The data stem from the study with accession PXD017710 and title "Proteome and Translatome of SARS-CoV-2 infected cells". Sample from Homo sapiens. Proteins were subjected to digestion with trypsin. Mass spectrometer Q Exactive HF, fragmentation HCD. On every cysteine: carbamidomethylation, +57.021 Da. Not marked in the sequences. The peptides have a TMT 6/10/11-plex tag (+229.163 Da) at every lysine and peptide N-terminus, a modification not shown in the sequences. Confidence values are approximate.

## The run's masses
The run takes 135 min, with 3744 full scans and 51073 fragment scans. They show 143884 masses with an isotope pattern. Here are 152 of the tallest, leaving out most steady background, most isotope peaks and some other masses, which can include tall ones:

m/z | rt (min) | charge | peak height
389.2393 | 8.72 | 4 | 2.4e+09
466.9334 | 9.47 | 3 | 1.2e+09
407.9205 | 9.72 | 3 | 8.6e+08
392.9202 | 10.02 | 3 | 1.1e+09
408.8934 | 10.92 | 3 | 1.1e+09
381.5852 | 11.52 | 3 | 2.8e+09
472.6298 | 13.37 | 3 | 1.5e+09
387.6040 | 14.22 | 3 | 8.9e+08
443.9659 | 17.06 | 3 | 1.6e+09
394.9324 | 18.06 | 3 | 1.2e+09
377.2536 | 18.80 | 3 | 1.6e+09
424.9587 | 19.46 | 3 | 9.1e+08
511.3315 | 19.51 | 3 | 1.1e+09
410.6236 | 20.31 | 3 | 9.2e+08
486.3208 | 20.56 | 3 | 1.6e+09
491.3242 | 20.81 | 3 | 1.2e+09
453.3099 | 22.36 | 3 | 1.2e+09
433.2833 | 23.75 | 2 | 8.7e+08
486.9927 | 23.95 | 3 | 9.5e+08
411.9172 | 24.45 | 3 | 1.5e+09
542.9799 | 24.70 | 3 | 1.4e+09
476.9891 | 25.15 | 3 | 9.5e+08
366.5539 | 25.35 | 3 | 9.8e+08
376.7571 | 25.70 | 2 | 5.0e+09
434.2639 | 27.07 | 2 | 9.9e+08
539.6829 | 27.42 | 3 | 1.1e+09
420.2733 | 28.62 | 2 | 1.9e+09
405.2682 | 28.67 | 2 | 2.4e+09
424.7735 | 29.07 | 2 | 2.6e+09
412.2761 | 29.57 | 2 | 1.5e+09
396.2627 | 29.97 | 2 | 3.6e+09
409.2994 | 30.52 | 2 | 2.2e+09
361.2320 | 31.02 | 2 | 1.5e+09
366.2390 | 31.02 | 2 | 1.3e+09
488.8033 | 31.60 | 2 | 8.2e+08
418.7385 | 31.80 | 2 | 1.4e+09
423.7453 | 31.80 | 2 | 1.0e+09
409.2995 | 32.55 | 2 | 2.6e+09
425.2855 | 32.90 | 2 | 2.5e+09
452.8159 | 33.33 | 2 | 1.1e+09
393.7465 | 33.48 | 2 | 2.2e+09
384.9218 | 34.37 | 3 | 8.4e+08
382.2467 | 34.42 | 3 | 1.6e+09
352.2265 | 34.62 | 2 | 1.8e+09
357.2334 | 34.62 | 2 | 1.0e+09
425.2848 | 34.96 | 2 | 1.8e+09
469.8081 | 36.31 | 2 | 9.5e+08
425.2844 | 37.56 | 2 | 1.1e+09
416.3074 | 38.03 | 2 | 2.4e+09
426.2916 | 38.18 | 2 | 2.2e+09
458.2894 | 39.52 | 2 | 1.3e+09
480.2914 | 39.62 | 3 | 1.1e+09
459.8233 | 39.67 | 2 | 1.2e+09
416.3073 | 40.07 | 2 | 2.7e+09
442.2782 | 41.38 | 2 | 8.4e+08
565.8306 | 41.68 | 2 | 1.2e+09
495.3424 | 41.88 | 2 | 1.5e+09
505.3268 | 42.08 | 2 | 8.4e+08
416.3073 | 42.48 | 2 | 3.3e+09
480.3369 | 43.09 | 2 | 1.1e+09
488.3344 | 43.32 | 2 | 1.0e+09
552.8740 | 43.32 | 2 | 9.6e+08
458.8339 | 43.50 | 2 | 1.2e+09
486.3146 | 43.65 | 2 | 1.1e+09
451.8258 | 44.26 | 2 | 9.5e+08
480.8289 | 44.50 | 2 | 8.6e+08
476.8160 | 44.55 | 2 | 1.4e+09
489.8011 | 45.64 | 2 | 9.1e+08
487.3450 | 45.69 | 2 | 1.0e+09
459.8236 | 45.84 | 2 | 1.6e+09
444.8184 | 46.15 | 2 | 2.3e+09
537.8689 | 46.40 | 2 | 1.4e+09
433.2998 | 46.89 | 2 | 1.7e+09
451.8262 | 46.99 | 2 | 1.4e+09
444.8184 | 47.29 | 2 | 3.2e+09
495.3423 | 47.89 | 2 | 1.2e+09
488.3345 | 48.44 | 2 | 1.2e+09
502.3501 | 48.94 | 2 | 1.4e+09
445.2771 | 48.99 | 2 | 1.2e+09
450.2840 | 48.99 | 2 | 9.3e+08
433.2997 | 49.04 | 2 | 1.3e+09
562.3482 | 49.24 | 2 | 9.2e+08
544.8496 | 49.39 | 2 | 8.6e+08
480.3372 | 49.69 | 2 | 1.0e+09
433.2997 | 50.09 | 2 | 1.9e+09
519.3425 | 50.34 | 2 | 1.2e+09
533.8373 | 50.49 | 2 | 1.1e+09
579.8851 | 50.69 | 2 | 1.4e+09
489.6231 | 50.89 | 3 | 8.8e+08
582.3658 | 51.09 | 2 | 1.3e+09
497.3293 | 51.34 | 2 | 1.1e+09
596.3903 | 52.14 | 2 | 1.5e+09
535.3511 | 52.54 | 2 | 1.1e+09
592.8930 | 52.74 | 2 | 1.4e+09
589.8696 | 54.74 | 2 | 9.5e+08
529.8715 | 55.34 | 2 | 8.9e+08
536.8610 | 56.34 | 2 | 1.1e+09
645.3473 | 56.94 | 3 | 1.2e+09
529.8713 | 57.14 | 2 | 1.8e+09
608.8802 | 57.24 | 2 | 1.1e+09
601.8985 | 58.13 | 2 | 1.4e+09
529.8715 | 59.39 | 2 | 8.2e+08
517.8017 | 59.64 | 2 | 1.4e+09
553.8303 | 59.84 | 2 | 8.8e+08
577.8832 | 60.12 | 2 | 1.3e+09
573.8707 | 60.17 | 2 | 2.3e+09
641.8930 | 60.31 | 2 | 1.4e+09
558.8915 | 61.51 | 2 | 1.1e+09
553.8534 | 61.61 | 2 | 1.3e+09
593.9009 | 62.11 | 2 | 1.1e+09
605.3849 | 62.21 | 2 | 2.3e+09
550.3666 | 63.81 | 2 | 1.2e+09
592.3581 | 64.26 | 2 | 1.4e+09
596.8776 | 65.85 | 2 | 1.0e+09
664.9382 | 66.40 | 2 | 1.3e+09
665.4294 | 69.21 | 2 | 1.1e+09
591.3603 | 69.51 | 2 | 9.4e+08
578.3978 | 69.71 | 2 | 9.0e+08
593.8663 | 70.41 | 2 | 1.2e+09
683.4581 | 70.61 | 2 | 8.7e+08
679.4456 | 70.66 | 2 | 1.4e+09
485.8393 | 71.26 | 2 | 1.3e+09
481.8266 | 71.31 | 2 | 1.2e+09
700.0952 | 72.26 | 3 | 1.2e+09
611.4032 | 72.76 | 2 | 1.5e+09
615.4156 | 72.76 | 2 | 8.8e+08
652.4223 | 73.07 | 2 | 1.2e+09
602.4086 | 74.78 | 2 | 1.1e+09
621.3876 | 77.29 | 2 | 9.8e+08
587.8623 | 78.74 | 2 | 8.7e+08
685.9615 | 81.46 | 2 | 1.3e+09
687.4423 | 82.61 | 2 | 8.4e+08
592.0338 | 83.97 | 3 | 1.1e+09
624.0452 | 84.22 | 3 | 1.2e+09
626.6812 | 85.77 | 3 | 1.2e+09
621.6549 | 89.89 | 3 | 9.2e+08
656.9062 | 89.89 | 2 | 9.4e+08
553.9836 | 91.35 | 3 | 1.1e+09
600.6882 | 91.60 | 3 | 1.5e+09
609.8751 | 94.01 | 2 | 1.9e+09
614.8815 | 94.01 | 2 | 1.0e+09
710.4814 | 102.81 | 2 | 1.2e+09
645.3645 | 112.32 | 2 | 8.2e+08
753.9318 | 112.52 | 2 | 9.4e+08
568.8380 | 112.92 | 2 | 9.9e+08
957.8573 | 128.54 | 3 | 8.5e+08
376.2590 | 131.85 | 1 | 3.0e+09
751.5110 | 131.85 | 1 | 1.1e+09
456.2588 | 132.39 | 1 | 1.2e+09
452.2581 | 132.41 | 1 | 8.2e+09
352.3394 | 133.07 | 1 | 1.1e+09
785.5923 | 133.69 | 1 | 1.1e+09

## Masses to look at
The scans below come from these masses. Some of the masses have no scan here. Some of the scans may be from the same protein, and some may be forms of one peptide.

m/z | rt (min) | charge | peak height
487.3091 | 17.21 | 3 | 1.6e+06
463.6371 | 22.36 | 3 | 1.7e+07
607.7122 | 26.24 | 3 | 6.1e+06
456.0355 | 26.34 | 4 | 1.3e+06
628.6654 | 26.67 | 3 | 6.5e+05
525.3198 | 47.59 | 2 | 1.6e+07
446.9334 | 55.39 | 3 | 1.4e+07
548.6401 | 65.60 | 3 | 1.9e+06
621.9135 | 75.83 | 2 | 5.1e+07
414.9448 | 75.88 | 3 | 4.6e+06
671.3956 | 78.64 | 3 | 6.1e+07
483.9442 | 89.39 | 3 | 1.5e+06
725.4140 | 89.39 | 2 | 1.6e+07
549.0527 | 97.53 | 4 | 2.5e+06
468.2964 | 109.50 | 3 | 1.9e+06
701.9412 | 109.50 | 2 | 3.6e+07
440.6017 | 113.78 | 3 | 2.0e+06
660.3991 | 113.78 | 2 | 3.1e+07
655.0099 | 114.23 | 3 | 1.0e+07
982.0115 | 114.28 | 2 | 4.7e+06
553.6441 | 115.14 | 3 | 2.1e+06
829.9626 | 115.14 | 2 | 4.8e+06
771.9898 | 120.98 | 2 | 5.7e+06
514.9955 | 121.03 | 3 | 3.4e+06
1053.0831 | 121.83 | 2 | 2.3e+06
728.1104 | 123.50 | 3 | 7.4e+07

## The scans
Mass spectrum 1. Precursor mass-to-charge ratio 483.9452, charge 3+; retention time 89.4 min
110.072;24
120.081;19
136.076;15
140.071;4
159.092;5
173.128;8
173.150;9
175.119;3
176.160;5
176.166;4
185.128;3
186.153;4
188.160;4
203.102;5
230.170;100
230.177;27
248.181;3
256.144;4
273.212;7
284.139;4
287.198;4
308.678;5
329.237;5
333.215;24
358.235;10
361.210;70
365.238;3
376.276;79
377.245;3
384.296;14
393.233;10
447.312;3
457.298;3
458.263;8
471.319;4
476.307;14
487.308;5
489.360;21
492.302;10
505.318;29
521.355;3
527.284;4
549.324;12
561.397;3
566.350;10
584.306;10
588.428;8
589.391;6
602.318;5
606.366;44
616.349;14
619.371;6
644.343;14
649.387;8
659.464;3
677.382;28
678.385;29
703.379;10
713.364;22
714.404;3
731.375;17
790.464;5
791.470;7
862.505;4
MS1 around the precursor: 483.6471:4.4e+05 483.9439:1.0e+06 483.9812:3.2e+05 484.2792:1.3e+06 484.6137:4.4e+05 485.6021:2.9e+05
Fragment matches: [(376.276, "y1"), (505.318, "y2"), (606.366, "y3"), (361.210, "b1"), (458.263, "b2"), (644.343, "b3"), (731.375, "b4"), (487.308, "y2-H2O"), (713.364, "b4-H2O"), (333.215, "a1"), (616.349, "a3"), (703.379, "a4"), (159.092, "immonium W"), (230.170, "cleaved tag")]
Best match: MPWSITEK
Estimated confidence: 99%

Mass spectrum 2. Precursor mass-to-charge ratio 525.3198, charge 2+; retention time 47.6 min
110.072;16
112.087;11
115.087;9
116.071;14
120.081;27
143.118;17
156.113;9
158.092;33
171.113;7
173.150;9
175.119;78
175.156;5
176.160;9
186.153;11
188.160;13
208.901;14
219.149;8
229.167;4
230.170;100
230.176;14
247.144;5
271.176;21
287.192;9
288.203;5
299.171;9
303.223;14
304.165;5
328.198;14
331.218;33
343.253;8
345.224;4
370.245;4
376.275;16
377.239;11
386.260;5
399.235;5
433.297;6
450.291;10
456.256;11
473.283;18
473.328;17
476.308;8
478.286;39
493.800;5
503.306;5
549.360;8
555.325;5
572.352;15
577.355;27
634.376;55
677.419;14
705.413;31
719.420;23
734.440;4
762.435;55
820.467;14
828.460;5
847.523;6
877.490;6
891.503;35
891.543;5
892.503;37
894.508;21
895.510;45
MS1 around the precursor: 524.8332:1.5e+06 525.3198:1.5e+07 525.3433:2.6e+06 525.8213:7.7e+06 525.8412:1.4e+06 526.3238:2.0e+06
Fragment matches: [(175.119, "y1"), (288.203, "y2"), (345.224, "y3"), (473.283, "y5"), (572.352, "y6"), (719.420, "y7"), (331.218, "b1"), (478.286, "b2"), (577.355, "b3"), (634.376, "b4"), (705.413, "b5"), (762.435, "b6"), (158.092, "y1-NH3"), (271.176, "y2-NH3"), (328.198, "y3-NH3"), (399.235, "y4-NH3"), (456.256, "y5-NH3"), (555.325, "y6-NH3"), (303.223, "a1"), (450.291, "a2"), (549.360, "a3"), (677.419, "a5"), (734.440, "a6"), (143.118, "int(GL-CO)"), (171.113, "int(GL)"), (219.149, "int(FV-CO)"), (247.144, "int(FV)"), (299.171, "int(GAGL)"), (304.165, "int(FVG)"), (112.087, "immonium R-NH3"), (120.081, "immonium F"), (230.170, "cleaved tag")]
Best match: TFVGAGLR
Estimated confidence: 99%

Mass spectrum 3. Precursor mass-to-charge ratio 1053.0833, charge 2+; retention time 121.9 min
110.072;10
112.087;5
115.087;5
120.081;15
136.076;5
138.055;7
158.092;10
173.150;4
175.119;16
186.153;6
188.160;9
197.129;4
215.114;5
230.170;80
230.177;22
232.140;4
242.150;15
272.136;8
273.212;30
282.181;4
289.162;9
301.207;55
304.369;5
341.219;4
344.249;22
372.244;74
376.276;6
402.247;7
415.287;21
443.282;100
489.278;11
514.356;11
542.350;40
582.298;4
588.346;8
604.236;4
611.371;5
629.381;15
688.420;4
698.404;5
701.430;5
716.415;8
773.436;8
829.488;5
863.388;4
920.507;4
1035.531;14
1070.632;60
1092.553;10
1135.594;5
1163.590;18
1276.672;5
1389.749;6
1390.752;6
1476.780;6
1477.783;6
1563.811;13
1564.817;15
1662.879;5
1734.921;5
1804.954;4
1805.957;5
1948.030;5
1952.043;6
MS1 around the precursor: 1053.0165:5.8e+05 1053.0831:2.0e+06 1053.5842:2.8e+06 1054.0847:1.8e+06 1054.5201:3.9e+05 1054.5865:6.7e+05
Fragment matches: [(175.119, "y1"), (232.140, "y2"), (289.162, "y3"), (402.247, "y4"), (489.278, "y5"), (588.346, "y6"), (701.430, "y7"), (829.488, "y8"), (1070.632, "y11"), (1389.749, "y14"), (1476.780, "y15"), (1563.811, "y16"), (1662.879, "y17"), (1804.954, "y19"), (301.207, "b1"), (372.244, "b2"), (443.282, "b3"), (542.350, "b4"), (629.381, "b5"), (716.415, "b6"), (773.436, "b7"), (920.507, "b8"), (1035.531, "b9"), (1092.553, "b10"), (1163.590, "b11"), (1276.672, "b12"), (158.092, "y1-NH3"), (215.114, "y2-NH3"), (272.136, "y3-NH3"), (611.371, "b5-H2O"), (698.404, "b6-H2O"), (273.212, "a1"), (344.249, "a2"), (415.287, "a3"), (514.356, "a4"), (688.420, "a6"), (1135.594, "a11"), (242.150, "int(IQ)"), (341.219, "int(QLV)"), (112.087, "immonium R-NH3"), (120.081, "immonium F"), (230.170, "cleaved tag"), (1390.752, "y14 M+1"), (1477.783, "y15 M+1"), (1564.817, "y16 M+1"), (1805.957, "y19 M+1")]
Best match: AAAVSSGFDGAIQLVSLGGR
Estimated confidence: 99%

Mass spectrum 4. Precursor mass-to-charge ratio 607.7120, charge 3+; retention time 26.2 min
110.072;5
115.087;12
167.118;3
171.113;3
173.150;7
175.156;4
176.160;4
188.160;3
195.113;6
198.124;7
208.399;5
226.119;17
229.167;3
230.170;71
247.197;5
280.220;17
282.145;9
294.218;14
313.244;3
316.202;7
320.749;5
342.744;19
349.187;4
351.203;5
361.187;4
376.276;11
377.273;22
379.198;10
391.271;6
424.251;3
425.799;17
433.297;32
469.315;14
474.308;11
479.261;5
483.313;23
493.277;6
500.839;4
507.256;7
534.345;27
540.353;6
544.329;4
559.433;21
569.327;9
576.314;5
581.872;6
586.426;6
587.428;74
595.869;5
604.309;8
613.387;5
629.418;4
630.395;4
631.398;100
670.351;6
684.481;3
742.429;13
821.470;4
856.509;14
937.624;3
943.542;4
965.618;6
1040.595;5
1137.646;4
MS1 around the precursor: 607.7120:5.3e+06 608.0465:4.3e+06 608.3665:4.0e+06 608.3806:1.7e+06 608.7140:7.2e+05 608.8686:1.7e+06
Fragment matches: [(376.276, "y1"), (433.297, "y2"), (534.345, "y3"), (631.398, "y4"), (316.202, "y4 2+"), (856.509, "y6"), (943.542, "y7"), (1040.595, "y8"), (1137.646, "y9"), (569.327, "y9 2+"), (587.428, "b1"), (294.218, "b1 2+"), (684.481, "b2"), (342.744, "b2 2+"), (391.271, "b3 2+"), (965.618, "b5"), (483.313, "b5 2+"), (595.869, "b7 2+"), (613.387, "y4-H2O"), (742.429, "y5-NH3"), (474.308, "b5-H2O 2+"), (559.433, "a1"), (937.624, "a5"), (167.118, "int(PP-CO)"), (195.113, "int(PP)"), (198.124, "int(PQ-CO)"), (226.119, "int(PQ)"), (282.145, "int(PPS)"), (379.198, "int(PPPS)"), (507.256, "int(PPSPQ)"), (604.309, "int(PPPSPQ)"), (230.170, "cleaved tag")]
Best match: KPPPSPQPTGK
Estimated confidence: 99%

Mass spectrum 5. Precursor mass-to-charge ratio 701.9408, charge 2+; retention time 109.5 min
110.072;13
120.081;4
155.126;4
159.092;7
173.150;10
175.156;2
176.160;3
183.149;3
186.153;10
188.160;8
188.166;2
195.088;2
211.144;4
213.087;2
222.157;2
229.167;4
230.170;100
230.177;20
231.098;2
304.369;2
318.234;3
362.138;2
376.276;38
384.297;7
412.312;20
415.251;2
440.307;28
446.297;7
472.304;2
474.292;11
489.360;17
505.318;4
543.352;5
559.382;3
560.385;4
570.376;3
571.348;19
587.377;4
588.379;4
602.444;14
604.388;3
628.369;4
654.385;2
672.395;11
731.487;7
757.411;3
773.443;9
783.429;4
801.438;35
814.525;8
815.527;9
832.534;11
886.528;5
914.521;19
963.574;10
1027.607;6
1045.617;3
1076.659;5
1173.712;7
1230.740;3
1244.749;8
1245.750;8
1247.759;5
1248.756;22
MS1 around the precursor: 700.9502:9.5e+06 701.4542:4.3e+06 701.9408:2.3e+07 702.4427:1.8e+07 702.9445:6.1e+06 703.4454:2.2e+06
Fragment matches: [(376.276, "y1"), (489.360, "y2"), (602.444, "y3"), (731.487, "y4"), (832.534, "y5"), (963.574, "y6"), (1076.659, "y7"), (440.307, "b2"), (571.348, "b3"), (672.395, "b4"), (801.438, "b5"), (914.521, "b6"), (1027.607, "b7"), (814.525, "y5-H2O"), (654.385, "b4-H2O"), (783.429, "b5-H2O"), (412.312, "a2"), (543.352, "a3"), (773.443, "a5"), (886.528, "a6"), (213.087, "int(TE-H2O)"), (231.098, "int(TE)"), (362.138, "int(MTE)"), (230.170, "cleaved tag")]
Best match: PLMTELLK
Estimated confidence: 99%

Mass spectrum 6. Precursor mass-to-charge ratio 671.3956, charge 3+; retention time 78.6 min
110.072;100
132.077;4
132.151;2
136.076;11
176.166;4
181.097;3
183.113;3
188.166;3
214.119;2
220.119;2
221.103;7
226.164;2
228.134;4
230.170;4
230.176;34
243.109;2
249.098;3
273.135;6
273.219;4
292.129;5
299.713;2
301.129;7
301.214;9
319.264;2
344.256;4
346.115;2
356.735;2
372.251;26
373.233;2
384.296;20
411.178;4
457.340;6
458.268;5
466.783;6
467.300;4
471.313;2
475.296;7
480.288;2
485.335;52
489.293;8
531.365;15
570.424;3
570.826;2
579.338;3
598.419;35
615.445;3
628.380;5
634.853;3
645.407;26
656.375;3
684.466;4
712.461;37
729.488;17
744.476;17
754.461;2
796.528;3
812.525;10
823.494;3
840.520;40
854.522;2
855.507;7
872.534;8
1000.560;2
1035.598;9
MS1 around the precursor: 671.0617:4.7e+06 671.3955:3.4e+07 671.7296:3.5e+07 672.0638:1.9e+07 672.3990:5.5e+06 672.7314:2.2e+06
Fragment matches: no ion series assigned
Best match: unassigned

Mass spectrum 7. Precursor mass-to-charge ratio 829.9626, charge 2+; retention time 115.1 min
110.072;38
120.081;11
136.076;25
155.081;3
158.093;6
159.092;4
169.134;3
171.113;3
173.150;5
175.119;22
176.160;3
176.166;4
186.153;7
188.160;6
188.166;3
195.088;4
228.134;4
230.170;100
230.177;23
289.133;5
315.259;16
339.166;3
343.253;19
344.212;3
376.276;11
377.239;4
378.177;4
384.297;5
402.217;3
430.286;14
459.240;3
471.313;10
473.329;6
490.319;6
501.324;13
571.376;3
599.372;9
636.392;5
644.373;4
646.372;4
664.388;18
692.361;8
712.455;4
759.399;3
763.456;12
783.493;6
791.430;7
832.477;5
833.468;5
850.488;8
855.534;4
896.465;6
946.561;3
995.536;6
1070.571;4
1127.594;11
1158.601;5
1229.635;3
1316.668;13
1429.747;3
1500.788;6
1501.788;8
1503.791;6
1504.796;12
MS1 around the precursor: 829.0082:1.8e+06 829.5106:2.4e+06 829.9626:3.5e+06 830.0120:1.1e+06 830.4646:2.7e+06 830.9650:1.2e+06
Fragment matches: [(175.119, "y1"), (646.372, "y6"), (896.465, "y8"), (995.536, "y9"), (1158.601, "y10"), (1229.635, "y11"), (1316.668, "y12"), (343.253, "b1"), (430.286, "b2"), (501.324, "b3"), (664.388, "b4"), (763.456, "b5"), (850.488, "b6"), (1070.571, "b8"), (1127.594, "b9"), (158.093, "y1-NH3"), (289.133, "y2-NH3"), (402.217, "y3-NH3"), (832.477, "b6-H2O"), (315.259, "a1"), (473.329, "a3"), (636.392, "a4"), (228.134, "int(GGL)"), (136.076, "immonium Y"), (230.170, "cleaved tag")]
Best match: LSAYVSYGGLLMR
Estimated confidence: 99%

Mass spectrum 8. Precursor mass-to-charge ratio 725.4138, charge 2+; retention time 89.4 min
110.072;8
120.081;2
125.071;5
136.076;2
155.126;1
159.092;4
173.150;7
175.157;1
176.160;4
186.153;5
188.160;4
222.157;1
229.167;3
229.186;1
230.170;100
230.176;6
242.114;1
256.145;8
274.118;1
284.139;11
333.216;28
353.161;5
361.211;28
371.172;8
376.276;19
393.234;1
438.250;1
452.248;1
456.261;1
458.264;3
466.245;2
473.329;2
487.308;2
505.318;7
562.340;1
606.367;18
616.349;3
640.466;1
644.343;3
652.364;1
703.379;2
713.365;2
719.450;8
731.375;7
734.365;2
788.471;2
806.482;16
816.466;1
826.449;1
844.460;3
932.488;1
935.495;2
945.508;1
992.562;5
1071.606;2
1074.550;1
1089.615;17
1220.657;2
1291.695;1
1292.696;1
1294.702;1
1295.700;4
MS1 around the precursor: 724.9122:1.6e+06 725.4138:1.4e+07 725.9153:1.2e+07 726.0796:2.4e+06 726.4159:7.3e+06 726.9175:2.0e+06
The same neutral mass as scan 1, at another charge and at about the same time. Shared peaks include that scan's b1, b2, b3, b4, y1, y2 and y3.
Fragment matches: [(376.276, "y1"), (505.318, "y2"), (606.367, "y3"), (719.450, "y4"), (806.482, "y5"), (992.562, "y6"), (1089.615, "y7"), (361.211, "b1"), (458.264, "b2"), (644.343, "b3"), (731.375, "b4"), (844.460, "b5"), (945.508, "b6"), (1074.550, "b7"), (487.308, "y2-H2O"), (788.471, "y5-H2O"), (1071.606, "y7-H2O"), (713.365, "b4-H2O"), (826.449, "b5-H2O"), (333.216, "a1"), (616.349, "a3"), (703.379, "a4"), (816.466, "a5"), (256.145, "int(PW-CO)"), (274.118, "int(WS)"), (284.139, "int(PW)"), (353.161, "int(PWS-H2O)"), (371.172, "int(PWS)"), (159.092, "immonium W"), (230.170, "cleaved tag")]
Best match: MPWSITEK
Estimated confidence: 99%

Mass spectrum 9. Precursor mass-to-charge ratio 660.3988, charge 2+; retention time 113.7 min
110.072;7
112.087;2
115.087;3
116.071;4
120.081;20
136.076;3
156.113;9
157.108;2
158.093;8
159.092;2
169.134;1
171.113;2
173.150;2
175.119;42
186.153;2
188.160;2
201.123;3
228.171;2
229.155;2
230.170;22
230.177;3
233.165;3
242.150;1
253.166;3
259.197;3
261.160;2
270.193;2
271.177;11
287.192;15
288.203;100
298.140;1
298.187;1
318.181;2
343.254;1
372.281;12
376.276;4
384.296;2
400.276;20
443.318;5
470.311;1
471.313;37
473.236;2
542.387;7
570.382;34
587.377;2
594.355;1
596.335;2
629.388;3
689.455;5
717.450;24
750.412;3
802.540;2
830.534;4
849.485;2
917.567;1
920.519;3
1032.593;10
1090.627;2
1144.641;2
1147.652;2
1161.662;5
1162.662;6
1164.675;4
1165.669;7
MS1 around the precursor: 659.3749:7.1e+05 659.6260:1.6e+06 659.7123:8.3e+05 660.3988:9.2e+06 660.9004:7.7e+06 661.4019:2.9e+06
Fragment matches: [(175.119, "y1"), (288.203, "y2"), (750.412, "y6"), (849.485, "y7"), (920.519, "y8"), (287.192, "b1"), (400.276, "b2"), (471.313, "b3"), (570.382, "b4"), (717.450, "b5"), (830.534, "b6"), (917.567, "b7"), (1032.593, "b8"), (157.108, "y1-H2O"), (158.093, "y1-NH3"), (270.193, "y2-H2O"), (271.177, "y2-NH3"), (473.236, "y4-NH3"), (259.197, "a1"), (372.281, "a2"), (443.318, "a3"), (542.387, "a4"), (689.455, "a5"), (802.540, "a6"), (171.113, "int(AV)"), (201.123, "int(IS)"), (233.165, "int(FI-CO)"), (261.160, "int(FI)"), (318.181, "int(AVF)"), (112.087, "immonium R-NH3"), (120.081, "immonium F"), (230.170, "cleaved tag")]
Best match: GLAVFISDIR
Estimated confidence: 99%

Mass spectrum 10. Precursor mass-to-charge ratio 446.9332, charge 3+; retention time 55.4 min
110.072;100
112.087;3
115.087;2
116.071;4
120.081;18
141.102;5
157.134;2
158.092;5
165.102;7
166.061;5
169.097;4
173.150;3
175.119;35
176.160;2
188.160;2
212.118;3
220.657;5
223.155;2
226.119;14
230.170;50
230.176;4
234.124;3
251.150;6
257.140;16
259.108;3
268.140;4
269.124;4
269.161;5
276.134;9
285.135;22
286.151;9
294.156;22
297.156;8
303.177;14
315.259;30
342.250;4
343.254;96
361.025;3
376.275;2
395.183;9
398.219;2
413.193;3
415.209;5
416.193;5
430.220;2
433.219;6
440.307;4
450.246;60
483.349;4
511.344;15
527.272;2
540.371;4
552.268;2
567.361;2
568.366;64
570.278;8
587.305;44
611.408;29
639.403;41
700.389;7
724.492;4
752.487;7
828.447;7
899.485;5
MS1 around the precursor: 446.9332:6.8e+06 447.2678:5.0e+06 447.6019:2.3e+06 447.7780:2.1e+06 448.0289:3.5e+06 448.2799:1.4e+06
Fragment matches: [(175.119, "y1"), (303.177, "y2"), (450.246, "y3"), (587.305, "y4"), (294.156, "y4 2+"), (700.389, "y5"), (828.447, "y7"), (899.485, "y8"), (343.254, "b1"), (440.307, "b2"), (511.344, "b3"), (568.366, "b4"), (639.403, "b5"), (752.487, "b6"), (158.092, "y1-NH3"), (286.151, "y2-NH3"), (433.219, "y3-NH3"), (570.278, "y4-NH3"), (315.259, "a1"), (483.349, "a3"), (540.371, "a4"), (611.408, "a5"), (724.492, "a6"), (141.102, "int(PA-CO)"), (169.097, "int(PA)"), (223.155, "int(IH-CO)"), (226.119, "int(PAG)"), (251.150, "int(IH)"), (257.140, "int(HF-CO)"), (276.134, "int(FQ)"), (285.135, "int(HF)"), (297.156, "int(PAGA)"), (398.219, "int(IHF)"), (413.193, "int(HFQ)"), (110.072, "immonium H"), (112.087, "immonium R-NH3"), (120.081, "immonium F"), (230.170, "cleaved tag")]
Best match: LPAGAIHFQR
Estimated confidence: 99%

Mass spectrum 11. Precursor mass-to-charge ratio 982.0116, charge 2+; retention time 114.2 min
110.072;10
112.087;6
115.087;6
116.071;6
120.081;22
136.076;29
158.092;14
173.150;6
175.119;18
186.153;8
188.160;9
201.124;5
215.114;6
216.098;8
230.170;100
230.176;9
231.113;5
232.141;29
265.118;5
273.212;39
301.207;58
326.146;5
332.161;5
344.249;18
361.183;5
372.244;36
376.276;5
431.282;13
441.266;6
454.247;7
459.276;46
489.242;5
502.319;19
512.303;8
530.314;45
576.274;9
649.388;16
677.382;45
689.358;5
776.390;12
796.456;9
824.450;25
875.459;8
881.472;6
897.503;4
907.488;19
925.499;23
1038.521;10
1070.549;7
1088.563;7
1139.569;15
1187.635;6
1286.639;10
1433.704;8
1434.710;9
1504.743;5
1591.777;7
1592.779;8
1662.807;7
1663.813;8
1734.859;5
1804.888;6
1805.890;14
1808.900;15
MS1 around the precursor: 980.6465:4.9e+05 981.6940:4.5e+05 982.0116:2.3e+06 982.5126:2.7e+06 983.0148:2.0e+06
Fragment matches: [(175.119, "y1"), (232.141, "y2"), (361.183, "y3"), (489.242, "y4"), (576.274, "y5"), (689.358, "y6"), (776.390, "y7"), (875.459, "y8"), (1038.521, "y9"), (1139.569, "y10"), (1286.639, "y11"), (1433.704, "y12"), (1504.743, "y13"), (1591.777, "y14"), (1662.807, "y15"), (301.207, "b1"), (372.244, "b2"), (459.276, "b3"), (530.314, "b4"), (677.382, "b5"), (824.450, "b6"), (925.499, "b7"), (1088.563, "b8"), (1187.635, "b9"), (158.092, "y1-NH3"), (215.114, "y2-NH3"), (441.266, "b3-H2O"), (512.303, "b4-H2O"), (907.488, "b7-H2O"), (1070.549, "b8-H2O"), (273.212, "a1"), (344.249, "a2"), (431.282, "a3"), (502.319, "a4"), (649.388, "a5"), (796.456, "a6"), (897.503, "a7"), (201.124, "int(SL)"), (216.098, "int(SQ)"), (265.118, "int(TY)"), (112.087, "immonium R-NH3"), (120.081, "immonium F"), (136.076, "immonium Y"), (230.170, "cleaved tag"), (1434.710, "y12 M+1"), (1592.779, "y14 M+1"), (1663.813, "y15 M+1")]
Best match: AASAFFTYVSLSQEGR
Estimated confidence: 99%

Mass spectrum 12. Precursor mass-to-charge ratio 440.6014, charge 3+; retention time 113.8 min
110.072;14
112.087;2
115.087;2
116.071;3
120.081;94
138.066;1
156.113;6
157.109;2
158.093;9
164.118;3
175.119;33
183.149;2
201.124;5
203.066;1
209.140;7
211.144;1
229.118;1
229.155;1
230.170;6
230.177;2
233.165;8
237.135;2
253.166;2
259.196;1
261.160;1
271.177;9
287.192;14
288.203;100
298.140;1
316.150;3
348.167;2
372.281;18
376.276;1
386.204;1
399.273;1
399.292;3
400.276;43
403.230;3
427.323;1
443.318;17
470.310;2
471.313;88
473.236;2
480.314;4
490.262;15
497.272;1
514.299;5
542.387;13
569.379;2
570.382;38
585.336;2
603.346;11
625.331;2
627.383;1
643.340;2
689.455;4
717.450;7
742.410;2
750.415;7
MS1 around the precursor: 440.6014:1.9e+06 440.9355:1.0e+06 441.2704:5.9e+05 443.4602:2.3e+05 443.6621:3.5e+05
The same neutral mass as scan 9, in a different charge state and at about the same time. Recurring here: scan 9's b1, b2, b3, b4, b5, y1, y2 and y6.
Fragment matches: [(175.119, "y1"), (288.203, "y2"), (403.230, "y3"), (490.262, "y4"), (603.346, "y5"), (750.415, "y6"), (287.192, "b1"), (400.276, "b2"), (471.313, "b3"), (570.382, "b4"), (717.450, "b5"), (157.109, "y1-H2O"), (158.093, "y1-NH3"), (271.177, "y2-NH3"), (386.204, "y3-NH3"), (473.236, "y4-NH3"), (585.336, "y5-H2O"), (259.196, "a1"), (372.281, "a2"), (443.318, "a3"), (542.387, "a4"), (689.455, "a5"), (201.124, "int(IS)"), (203.066, "int(SD)"), (229.118, "int(DI)"), (233.165, "int(FI-CO)"), (261.160, "int(FI)"), (298.140, "int(ISD-H2O)"), (316.150, "int(ISD)"), (112.087, "immonium R-NH3"), (120.081, "immonium F"), (230.170, "cleaved tag")]
Best match: GLAVFISDIR
Estimated confidence: 99%

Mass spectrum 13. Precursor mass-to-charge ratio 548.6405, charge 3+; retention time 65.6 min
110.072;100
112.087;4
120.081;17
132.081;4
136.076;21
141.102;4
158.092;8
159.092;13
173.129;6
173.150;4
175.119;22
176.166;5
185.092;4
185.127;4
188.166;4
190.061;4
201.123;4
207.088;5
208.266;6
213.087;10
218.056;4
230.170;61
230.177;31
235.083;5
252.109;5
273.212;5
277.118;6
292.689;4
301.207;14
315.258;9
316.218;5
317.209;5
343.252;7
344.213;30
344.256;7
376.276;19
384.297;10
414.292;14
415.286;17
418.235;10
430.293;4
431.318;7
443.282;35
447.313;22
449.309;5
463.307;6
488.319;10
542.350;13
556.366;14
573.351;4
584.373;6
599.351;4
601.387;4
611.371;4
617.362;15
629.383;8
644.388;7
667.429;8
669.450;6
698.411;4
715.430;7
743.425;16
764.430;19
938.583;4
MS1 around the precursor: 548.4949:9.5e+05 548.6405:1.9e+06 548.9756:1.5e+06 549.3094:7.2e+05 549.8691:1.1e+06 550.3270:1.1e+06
Fragment matches: [(175.119, "y1"), (488.319, "y4"), (617.362, "y5"), (764.430, "y6"), (301.207, "b1"), (414.292, "b2"), (542.350, "b3"), (629.383, "b4"), (743.425, "b5"), (158.092, "y1-NH3"), (599.351, "y5-H2O"), (611.371, "b4-H2O"), (273.212, "a1"), (601.387, "a4"), (715.430, "a5"), (110.072, "immonium H"), (112.087, "immonium R-NH3"), (120.081, "immonium F"), (230.170, "cleaved tag")]
Best match: ALQSNHFELSLR
Estimated confidence: 99%

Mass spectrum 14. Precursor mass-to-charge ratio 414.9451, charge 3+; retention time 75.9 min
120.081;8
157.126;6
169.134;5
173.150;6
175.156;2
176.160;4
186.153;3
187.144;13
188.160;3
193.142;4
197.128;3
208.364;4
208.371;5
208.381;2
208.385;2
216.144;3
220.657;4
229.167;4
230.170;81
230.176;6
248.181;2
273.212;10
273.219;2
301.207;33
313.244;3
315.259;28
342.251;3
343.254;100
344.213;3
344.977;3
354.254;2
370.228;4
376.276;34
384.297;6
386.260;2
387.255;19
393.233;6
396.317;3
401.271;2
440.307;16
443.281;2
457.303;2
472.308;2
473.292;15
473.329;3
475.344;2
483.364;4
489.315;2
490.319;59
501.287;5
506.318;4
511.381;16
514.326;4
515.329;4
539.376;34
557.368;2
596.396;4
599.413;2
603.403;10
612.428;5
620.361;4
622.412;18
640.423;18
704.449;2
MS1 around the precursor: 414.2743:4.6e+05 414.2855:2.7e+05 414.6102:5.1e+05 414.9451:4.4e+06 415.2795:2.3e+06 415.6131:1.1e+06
Fragment matches: [(376.276, "y1"), (490.319, "y2"), (603.403, "y3"), (704.449, "y4"), (343.254, "b1"), (440.307, "b2"), (539.376, "b3"), (640.423, "b4"), (472.308, "y2-H2O"), (473.292, "y2-NH3"), (344.213, "y4-NH3 2+"), (622.412, "b4-H2O"), (315.259, "a1"), (511.381, "a3"), (612.428, "a4"), (169.134, "int(PV-CO)"), (197.128, "int(PV)"), (230.170, "cleaved tag")]
Best match: LPVTINK
Estimated confidence: 99%

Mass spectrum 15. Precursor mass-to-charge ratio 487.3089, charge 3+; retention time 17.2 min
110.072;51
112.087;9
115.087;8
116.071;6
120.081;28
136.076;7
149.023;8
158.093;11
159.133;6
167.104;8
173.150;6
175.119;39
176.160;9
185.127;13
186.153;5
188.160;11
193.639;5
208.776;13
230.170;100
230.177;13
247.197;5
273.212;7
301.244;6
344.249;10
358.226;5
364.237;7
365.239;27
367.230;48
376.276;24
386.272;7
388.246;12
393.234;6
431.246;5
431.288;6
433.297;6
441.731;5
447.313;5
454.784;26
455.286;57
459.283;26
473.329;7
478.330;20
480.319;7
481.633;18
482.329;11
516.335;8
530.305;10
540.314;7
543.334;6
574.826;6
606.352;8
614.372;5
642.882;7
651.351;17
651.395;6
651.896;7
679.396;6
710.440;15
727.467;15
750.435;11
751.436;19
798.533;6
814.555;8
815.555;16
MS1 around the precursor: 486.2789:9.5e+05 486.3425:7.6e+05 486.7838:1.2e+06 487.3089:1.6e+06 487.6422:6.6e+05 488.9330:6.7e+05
Fragment matches: [(175.119, "y1"), (367.230, "y4 2+"), (386.272, "b1"), (193.639, "b1 2+"), (727.467, "b4"), (364.237, "b4 2+"), (158.093, "y1-NH3"), (358.226, "y4-H2O 2+"), (482.329, "b2-NH3"), (710.440, "b4-NH3"), (481.633, "prec-NH3 3+"), (112.087, "immonium R-NH3"), (230.170, "cleaved tag")]
Best match: RILDSNKR
Estimated confidence: 80%

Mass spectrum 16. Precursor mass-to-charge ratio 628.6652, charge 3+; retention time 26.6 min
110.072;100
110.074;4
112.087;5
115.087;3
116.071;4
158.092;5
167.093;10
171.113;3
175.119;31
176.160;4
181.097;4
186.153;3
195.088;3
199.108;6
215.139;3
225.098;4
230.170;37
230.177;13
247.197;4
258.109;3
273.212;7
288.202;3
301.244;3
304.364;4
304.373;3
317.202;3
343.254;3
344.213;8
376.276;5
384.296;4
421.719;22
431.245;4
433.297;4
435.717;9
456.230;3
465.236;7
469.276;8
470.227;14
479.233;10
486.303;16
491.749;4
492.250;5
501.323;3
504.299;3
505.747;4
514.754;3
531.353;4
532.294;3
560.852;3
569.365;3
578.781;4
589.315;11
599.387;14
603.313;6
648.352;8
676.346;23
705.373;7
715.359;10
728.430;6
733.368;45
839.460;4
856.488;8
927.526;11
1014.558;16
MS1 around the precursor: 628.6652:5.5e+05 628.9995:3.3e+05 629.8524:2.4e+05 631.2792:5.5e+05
Fragment matches: [(175.119, "y1"), (288.202, "y2"), (486.303, "y4"), (599.387, "y5"), (728.430, "y6"), (856.488, "y7"), (927.526, "y8"), (1014.558, "y9"), (344.213, "b1"), (431.245, "b2"), (532.294, "b3"), (589.315, "b4"), (676.346, "b5"), (733.368, "b6"), (435.717, "b7 2+"), (479.233, "b8 2+"), (514.754, "b9 2+"), (578.781, "b10 2+"), (158.092, "y1-NH3"), (469.276, "y4-NH3"), (839.460, "y7-NH3"), (715.359, "b6-H2O"), (470.227, "b8-H2O 2+"), (505.747, "b9-H2O 2+"), (504.299, "a3"), (648.352, "a5"), (705.373, "a6"), (167.093, "int(GH-CO)"), (171.113, "int(PT-CO)"), (181.097, "int(PT-H2O)"), (195.088, "int(GH)"), (199.108, "int(PT)"), (215.139, "int(TI)"), (225.098, "int(HS)"), (258.109, "int(QE)"), (110.072, "immonium H"), (112.087, "immonium R-NH3"), (230.170, "cleaved tag")]
Best match: NSTGSGHSAQELPTIR
Estimated confidence: 99%

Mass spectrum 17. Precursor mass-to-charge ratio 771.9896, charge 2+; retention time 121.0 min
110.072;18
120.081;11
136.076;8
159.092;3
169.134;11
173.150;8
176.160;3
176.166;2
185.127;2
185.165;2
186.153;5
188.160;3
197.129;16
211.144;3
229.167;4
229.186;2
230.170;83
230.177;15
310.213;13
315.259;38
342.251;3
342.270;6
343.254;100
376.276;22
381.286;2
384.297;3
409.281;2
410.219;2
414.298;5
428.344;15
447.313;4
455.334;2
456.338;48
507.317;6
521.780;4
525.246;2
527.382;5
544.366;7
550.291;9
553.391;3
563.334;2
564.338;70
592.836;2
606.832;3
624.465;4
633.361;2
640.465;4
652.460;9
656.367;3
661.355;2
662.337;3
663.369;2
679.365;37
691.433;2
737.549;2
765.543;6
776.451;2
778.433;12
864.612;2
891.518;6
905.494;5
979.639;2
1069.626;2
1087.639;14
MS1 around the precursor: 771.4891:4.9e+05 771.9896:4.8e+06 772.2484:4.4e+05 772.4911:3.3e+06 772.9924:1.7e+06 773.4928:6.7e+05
Fragment matches: [(376.276, "y1"), (507.317, "y2"), (564.338, "y3"), (679.365, "y4"), (778.433, "y5"), (891.518, "y6"), (1087.639, "y8"), (343.254, "b1"), (456.338, "b2"), (553.391, "b3"), (652.460, "b4"), (765.543, "b5"), (864.612, "b6"), (979.639, "b7"), (661.355, "y4-H2O"), (662.337, "y4-NH3"), (315.259, "a1"), (428.344, "a2"), (624.465, "a4"), (737.549, "a5"), (169.134, "int(PV-CO)"), (197.129, "int(PV)"), (211.144, "int(IP)"), (310.213, "int(IPV)"), (409.281, "int(PVLV)"), (230.170, "cleaved tag")]
Best match: LIPVLVN[+0.9840]GMK
Estimated confidence: 99%

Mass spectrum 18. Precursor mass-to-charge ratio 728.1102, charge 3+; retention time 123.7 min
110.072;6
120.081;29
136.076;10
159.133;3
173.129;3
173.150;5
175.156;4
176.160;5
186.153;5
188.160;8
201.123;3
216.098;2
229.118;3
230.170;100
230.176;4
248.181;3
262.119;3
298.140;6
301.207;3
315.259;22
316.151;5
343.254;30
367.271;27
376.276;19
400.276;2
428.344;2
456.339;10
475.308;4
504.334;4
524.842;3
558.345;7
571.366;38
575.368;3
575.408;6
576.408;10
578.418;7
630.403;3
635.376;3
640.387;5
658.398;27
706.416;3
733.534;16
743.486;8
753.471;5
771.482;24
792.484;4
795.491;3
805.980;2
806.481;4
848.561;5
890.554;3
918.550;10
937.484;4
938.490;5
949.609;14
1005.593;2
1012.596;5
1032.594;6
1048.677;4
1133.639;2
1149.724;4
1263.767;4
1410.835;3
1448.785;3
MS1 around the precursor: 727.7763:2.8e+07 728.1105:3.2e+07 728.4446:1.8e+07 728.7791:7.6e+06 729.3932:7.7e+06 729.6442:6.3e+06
Fragment matches: no ion series assigned
Best match: none found
A peptide near this m/z would explain some peaks: IIDSLFNTVTDKK, 3+, precursor 727.78. Ions: y1 376.276, b2 456.339, b3 571.366, b4 658.398, y2 733.534, b5 771.482, y3 848.561, b6 918.550, y4 949.609, b7 1032.594, y5 1048.677, b8 1133.639, y6 1149.724, y7 1263.767, y8 1410.835, b11 1448.785

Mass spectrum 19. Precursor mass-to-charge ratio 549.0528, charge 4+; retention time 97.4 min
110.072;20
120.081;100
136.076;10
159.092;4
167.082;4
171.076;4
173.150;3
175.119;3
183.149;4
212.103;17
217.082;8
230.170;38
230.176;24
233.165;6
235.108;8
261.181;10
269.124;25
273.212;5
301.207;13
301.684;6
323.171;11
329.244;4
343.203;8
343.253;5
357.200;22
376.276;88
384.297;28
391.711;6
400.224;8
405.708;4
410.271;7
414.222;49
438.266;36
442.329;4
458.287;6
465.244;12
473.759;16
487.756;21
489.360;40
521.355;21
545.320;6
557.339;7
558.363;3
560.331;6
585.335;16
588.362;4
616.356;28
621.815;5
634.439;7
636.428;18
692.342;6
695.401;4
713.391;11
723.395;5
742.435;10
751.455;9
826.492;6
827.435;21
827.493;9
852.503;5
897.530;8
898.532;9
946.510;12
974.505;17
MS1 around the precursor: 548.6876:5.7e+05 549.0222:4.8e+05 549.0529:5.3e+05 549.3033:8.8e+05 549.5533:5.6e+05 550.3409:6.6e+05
Fragment matches: [(376.276, "y1"), (489.360, "y2"), (636.428, "y3"), (751.455, "y4"), (852.503, "y5"), (301.207, "b1"), (438.266, "b2"), (585.335, "b3"), (713.391, "b4"), (357.200, "b4 2+"), (827.435, "b5"), (414.222, "b5 2+"), (974.505, "b6"), (487.756, "b6 2+"), (621.815, "b9 2+"), (405.708, "b5-NH3 2+"), (273.212, "a1"), (410.271, "a2"), (557.339, "a3"), (946.510, "a6"), (212.103, "int(PN)"), (217.082, "int(TD)"), (269.124, "int(PNG)"), (110.072, "immonium H"), (120.081, "immonium F"), (230.170, "cleaved tag")]
Best match: AHFQNFPNGVTDFIK
Estimated confidence: 99%

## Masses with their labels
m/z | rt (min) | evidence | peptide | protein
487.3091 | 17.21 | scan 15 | RILDSNKR (uncertain) | TNPO1, if the peptide is right
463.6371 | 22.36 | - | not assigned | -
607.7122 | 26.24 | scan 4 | KPPPSPQPTGK | OS9 (or a close relative)
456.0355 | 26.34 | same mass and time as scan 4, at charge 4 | KPPPSPQPTGK | OS9 (or a close relative)
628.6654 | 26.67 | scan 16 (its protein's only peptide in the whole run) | NSTGSGHSAQELPTIR | URI1 (rests on one peptide)
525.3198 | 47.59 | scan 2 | TFVGAGLR | AGRN
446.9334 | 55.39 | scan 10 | LPAGAIHFQR | OS9 (or a close relative)
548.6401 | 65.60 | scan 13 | ALQSNHFELSLR | AGRN
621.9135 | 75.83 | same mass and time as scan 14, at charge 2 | LPVTINK | AP2A1
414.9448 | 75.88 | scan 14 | LPVTINK | AP2A1
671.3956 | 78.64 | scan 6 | not assigned | -
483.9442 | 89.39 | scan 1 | MPWSITEK | DIS3
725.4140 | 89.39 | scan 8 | MPWSITEK | DIS3
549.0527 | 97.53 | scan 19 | AHFQNFPNGVTDFIK | TNPO1
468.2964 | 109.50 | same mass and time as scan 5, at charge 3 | PLMTELLK | TNPO1 (or a close relative)
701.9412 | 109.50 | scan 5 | PLMTELLK | TNPO1 (or a close relative)
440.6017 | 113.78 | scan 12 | GLAVFISDIR | AP2A1 (or a close relative)
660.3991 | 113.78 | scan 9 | GLAVFISDIR | AP2A1 (or a close relative)
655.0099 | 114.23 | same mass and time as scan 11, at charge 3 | AASAFFTYVSLSQEGR | ACOT7
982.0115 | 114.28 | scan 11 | AASAFFTYVSLSQEGR | ACOT7
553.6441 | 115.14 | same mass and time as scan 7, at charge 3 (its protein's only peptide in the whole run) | LSAYVSYGGLLMR | POLR2H (rests on one peptide)
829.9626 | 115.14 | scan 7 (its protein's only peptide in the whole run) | LSAYVSYGGLLMR | POLR2H (rests on one peptide)
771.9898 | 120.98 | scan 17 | LIPVLVN[+0.9840]GMK | TNPO1
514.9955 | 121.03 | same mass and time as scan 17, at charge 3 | LIPVLVN[+0.9840]GMK | TNPO1
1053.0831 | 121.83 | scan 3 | AAAVSSGFDGAIQLVSLGGR | AGRN
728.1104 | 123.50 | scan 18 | not assigned | -

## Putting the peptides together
- Scans 2, 3 and 13: 3 peptides of Agrin (AGRN, O00468). These scans cover residues 1510-1517, 1781-1800 and 1910-1921 of its 2068 residues.
- Scans 4 and 10: 2 peptides of Isoform 2 of Protein OS-9 (OS9, Q13438-2). These scans cover residues 75-84 and 525-535 of its 612 residues. Each could also come from a close relative.
- Scans 5, 17 and 19: 3 peptides of Transportin-1 (TNPO1, Q92973). These scans cover residues 86-100, 308-317 and 488-495 of its 898 residues. 1 of the peptides could also come from a close relative. Scan 15 may belong here too.
- Scans 9, 12 and 14: 2 peptides of AP-2 complex subunit alpha-1 (AP2A1, O95782). These scans cover residues 12-21 and 857-863 of its 977 residues. 1 of the peptides could also come from a close relative.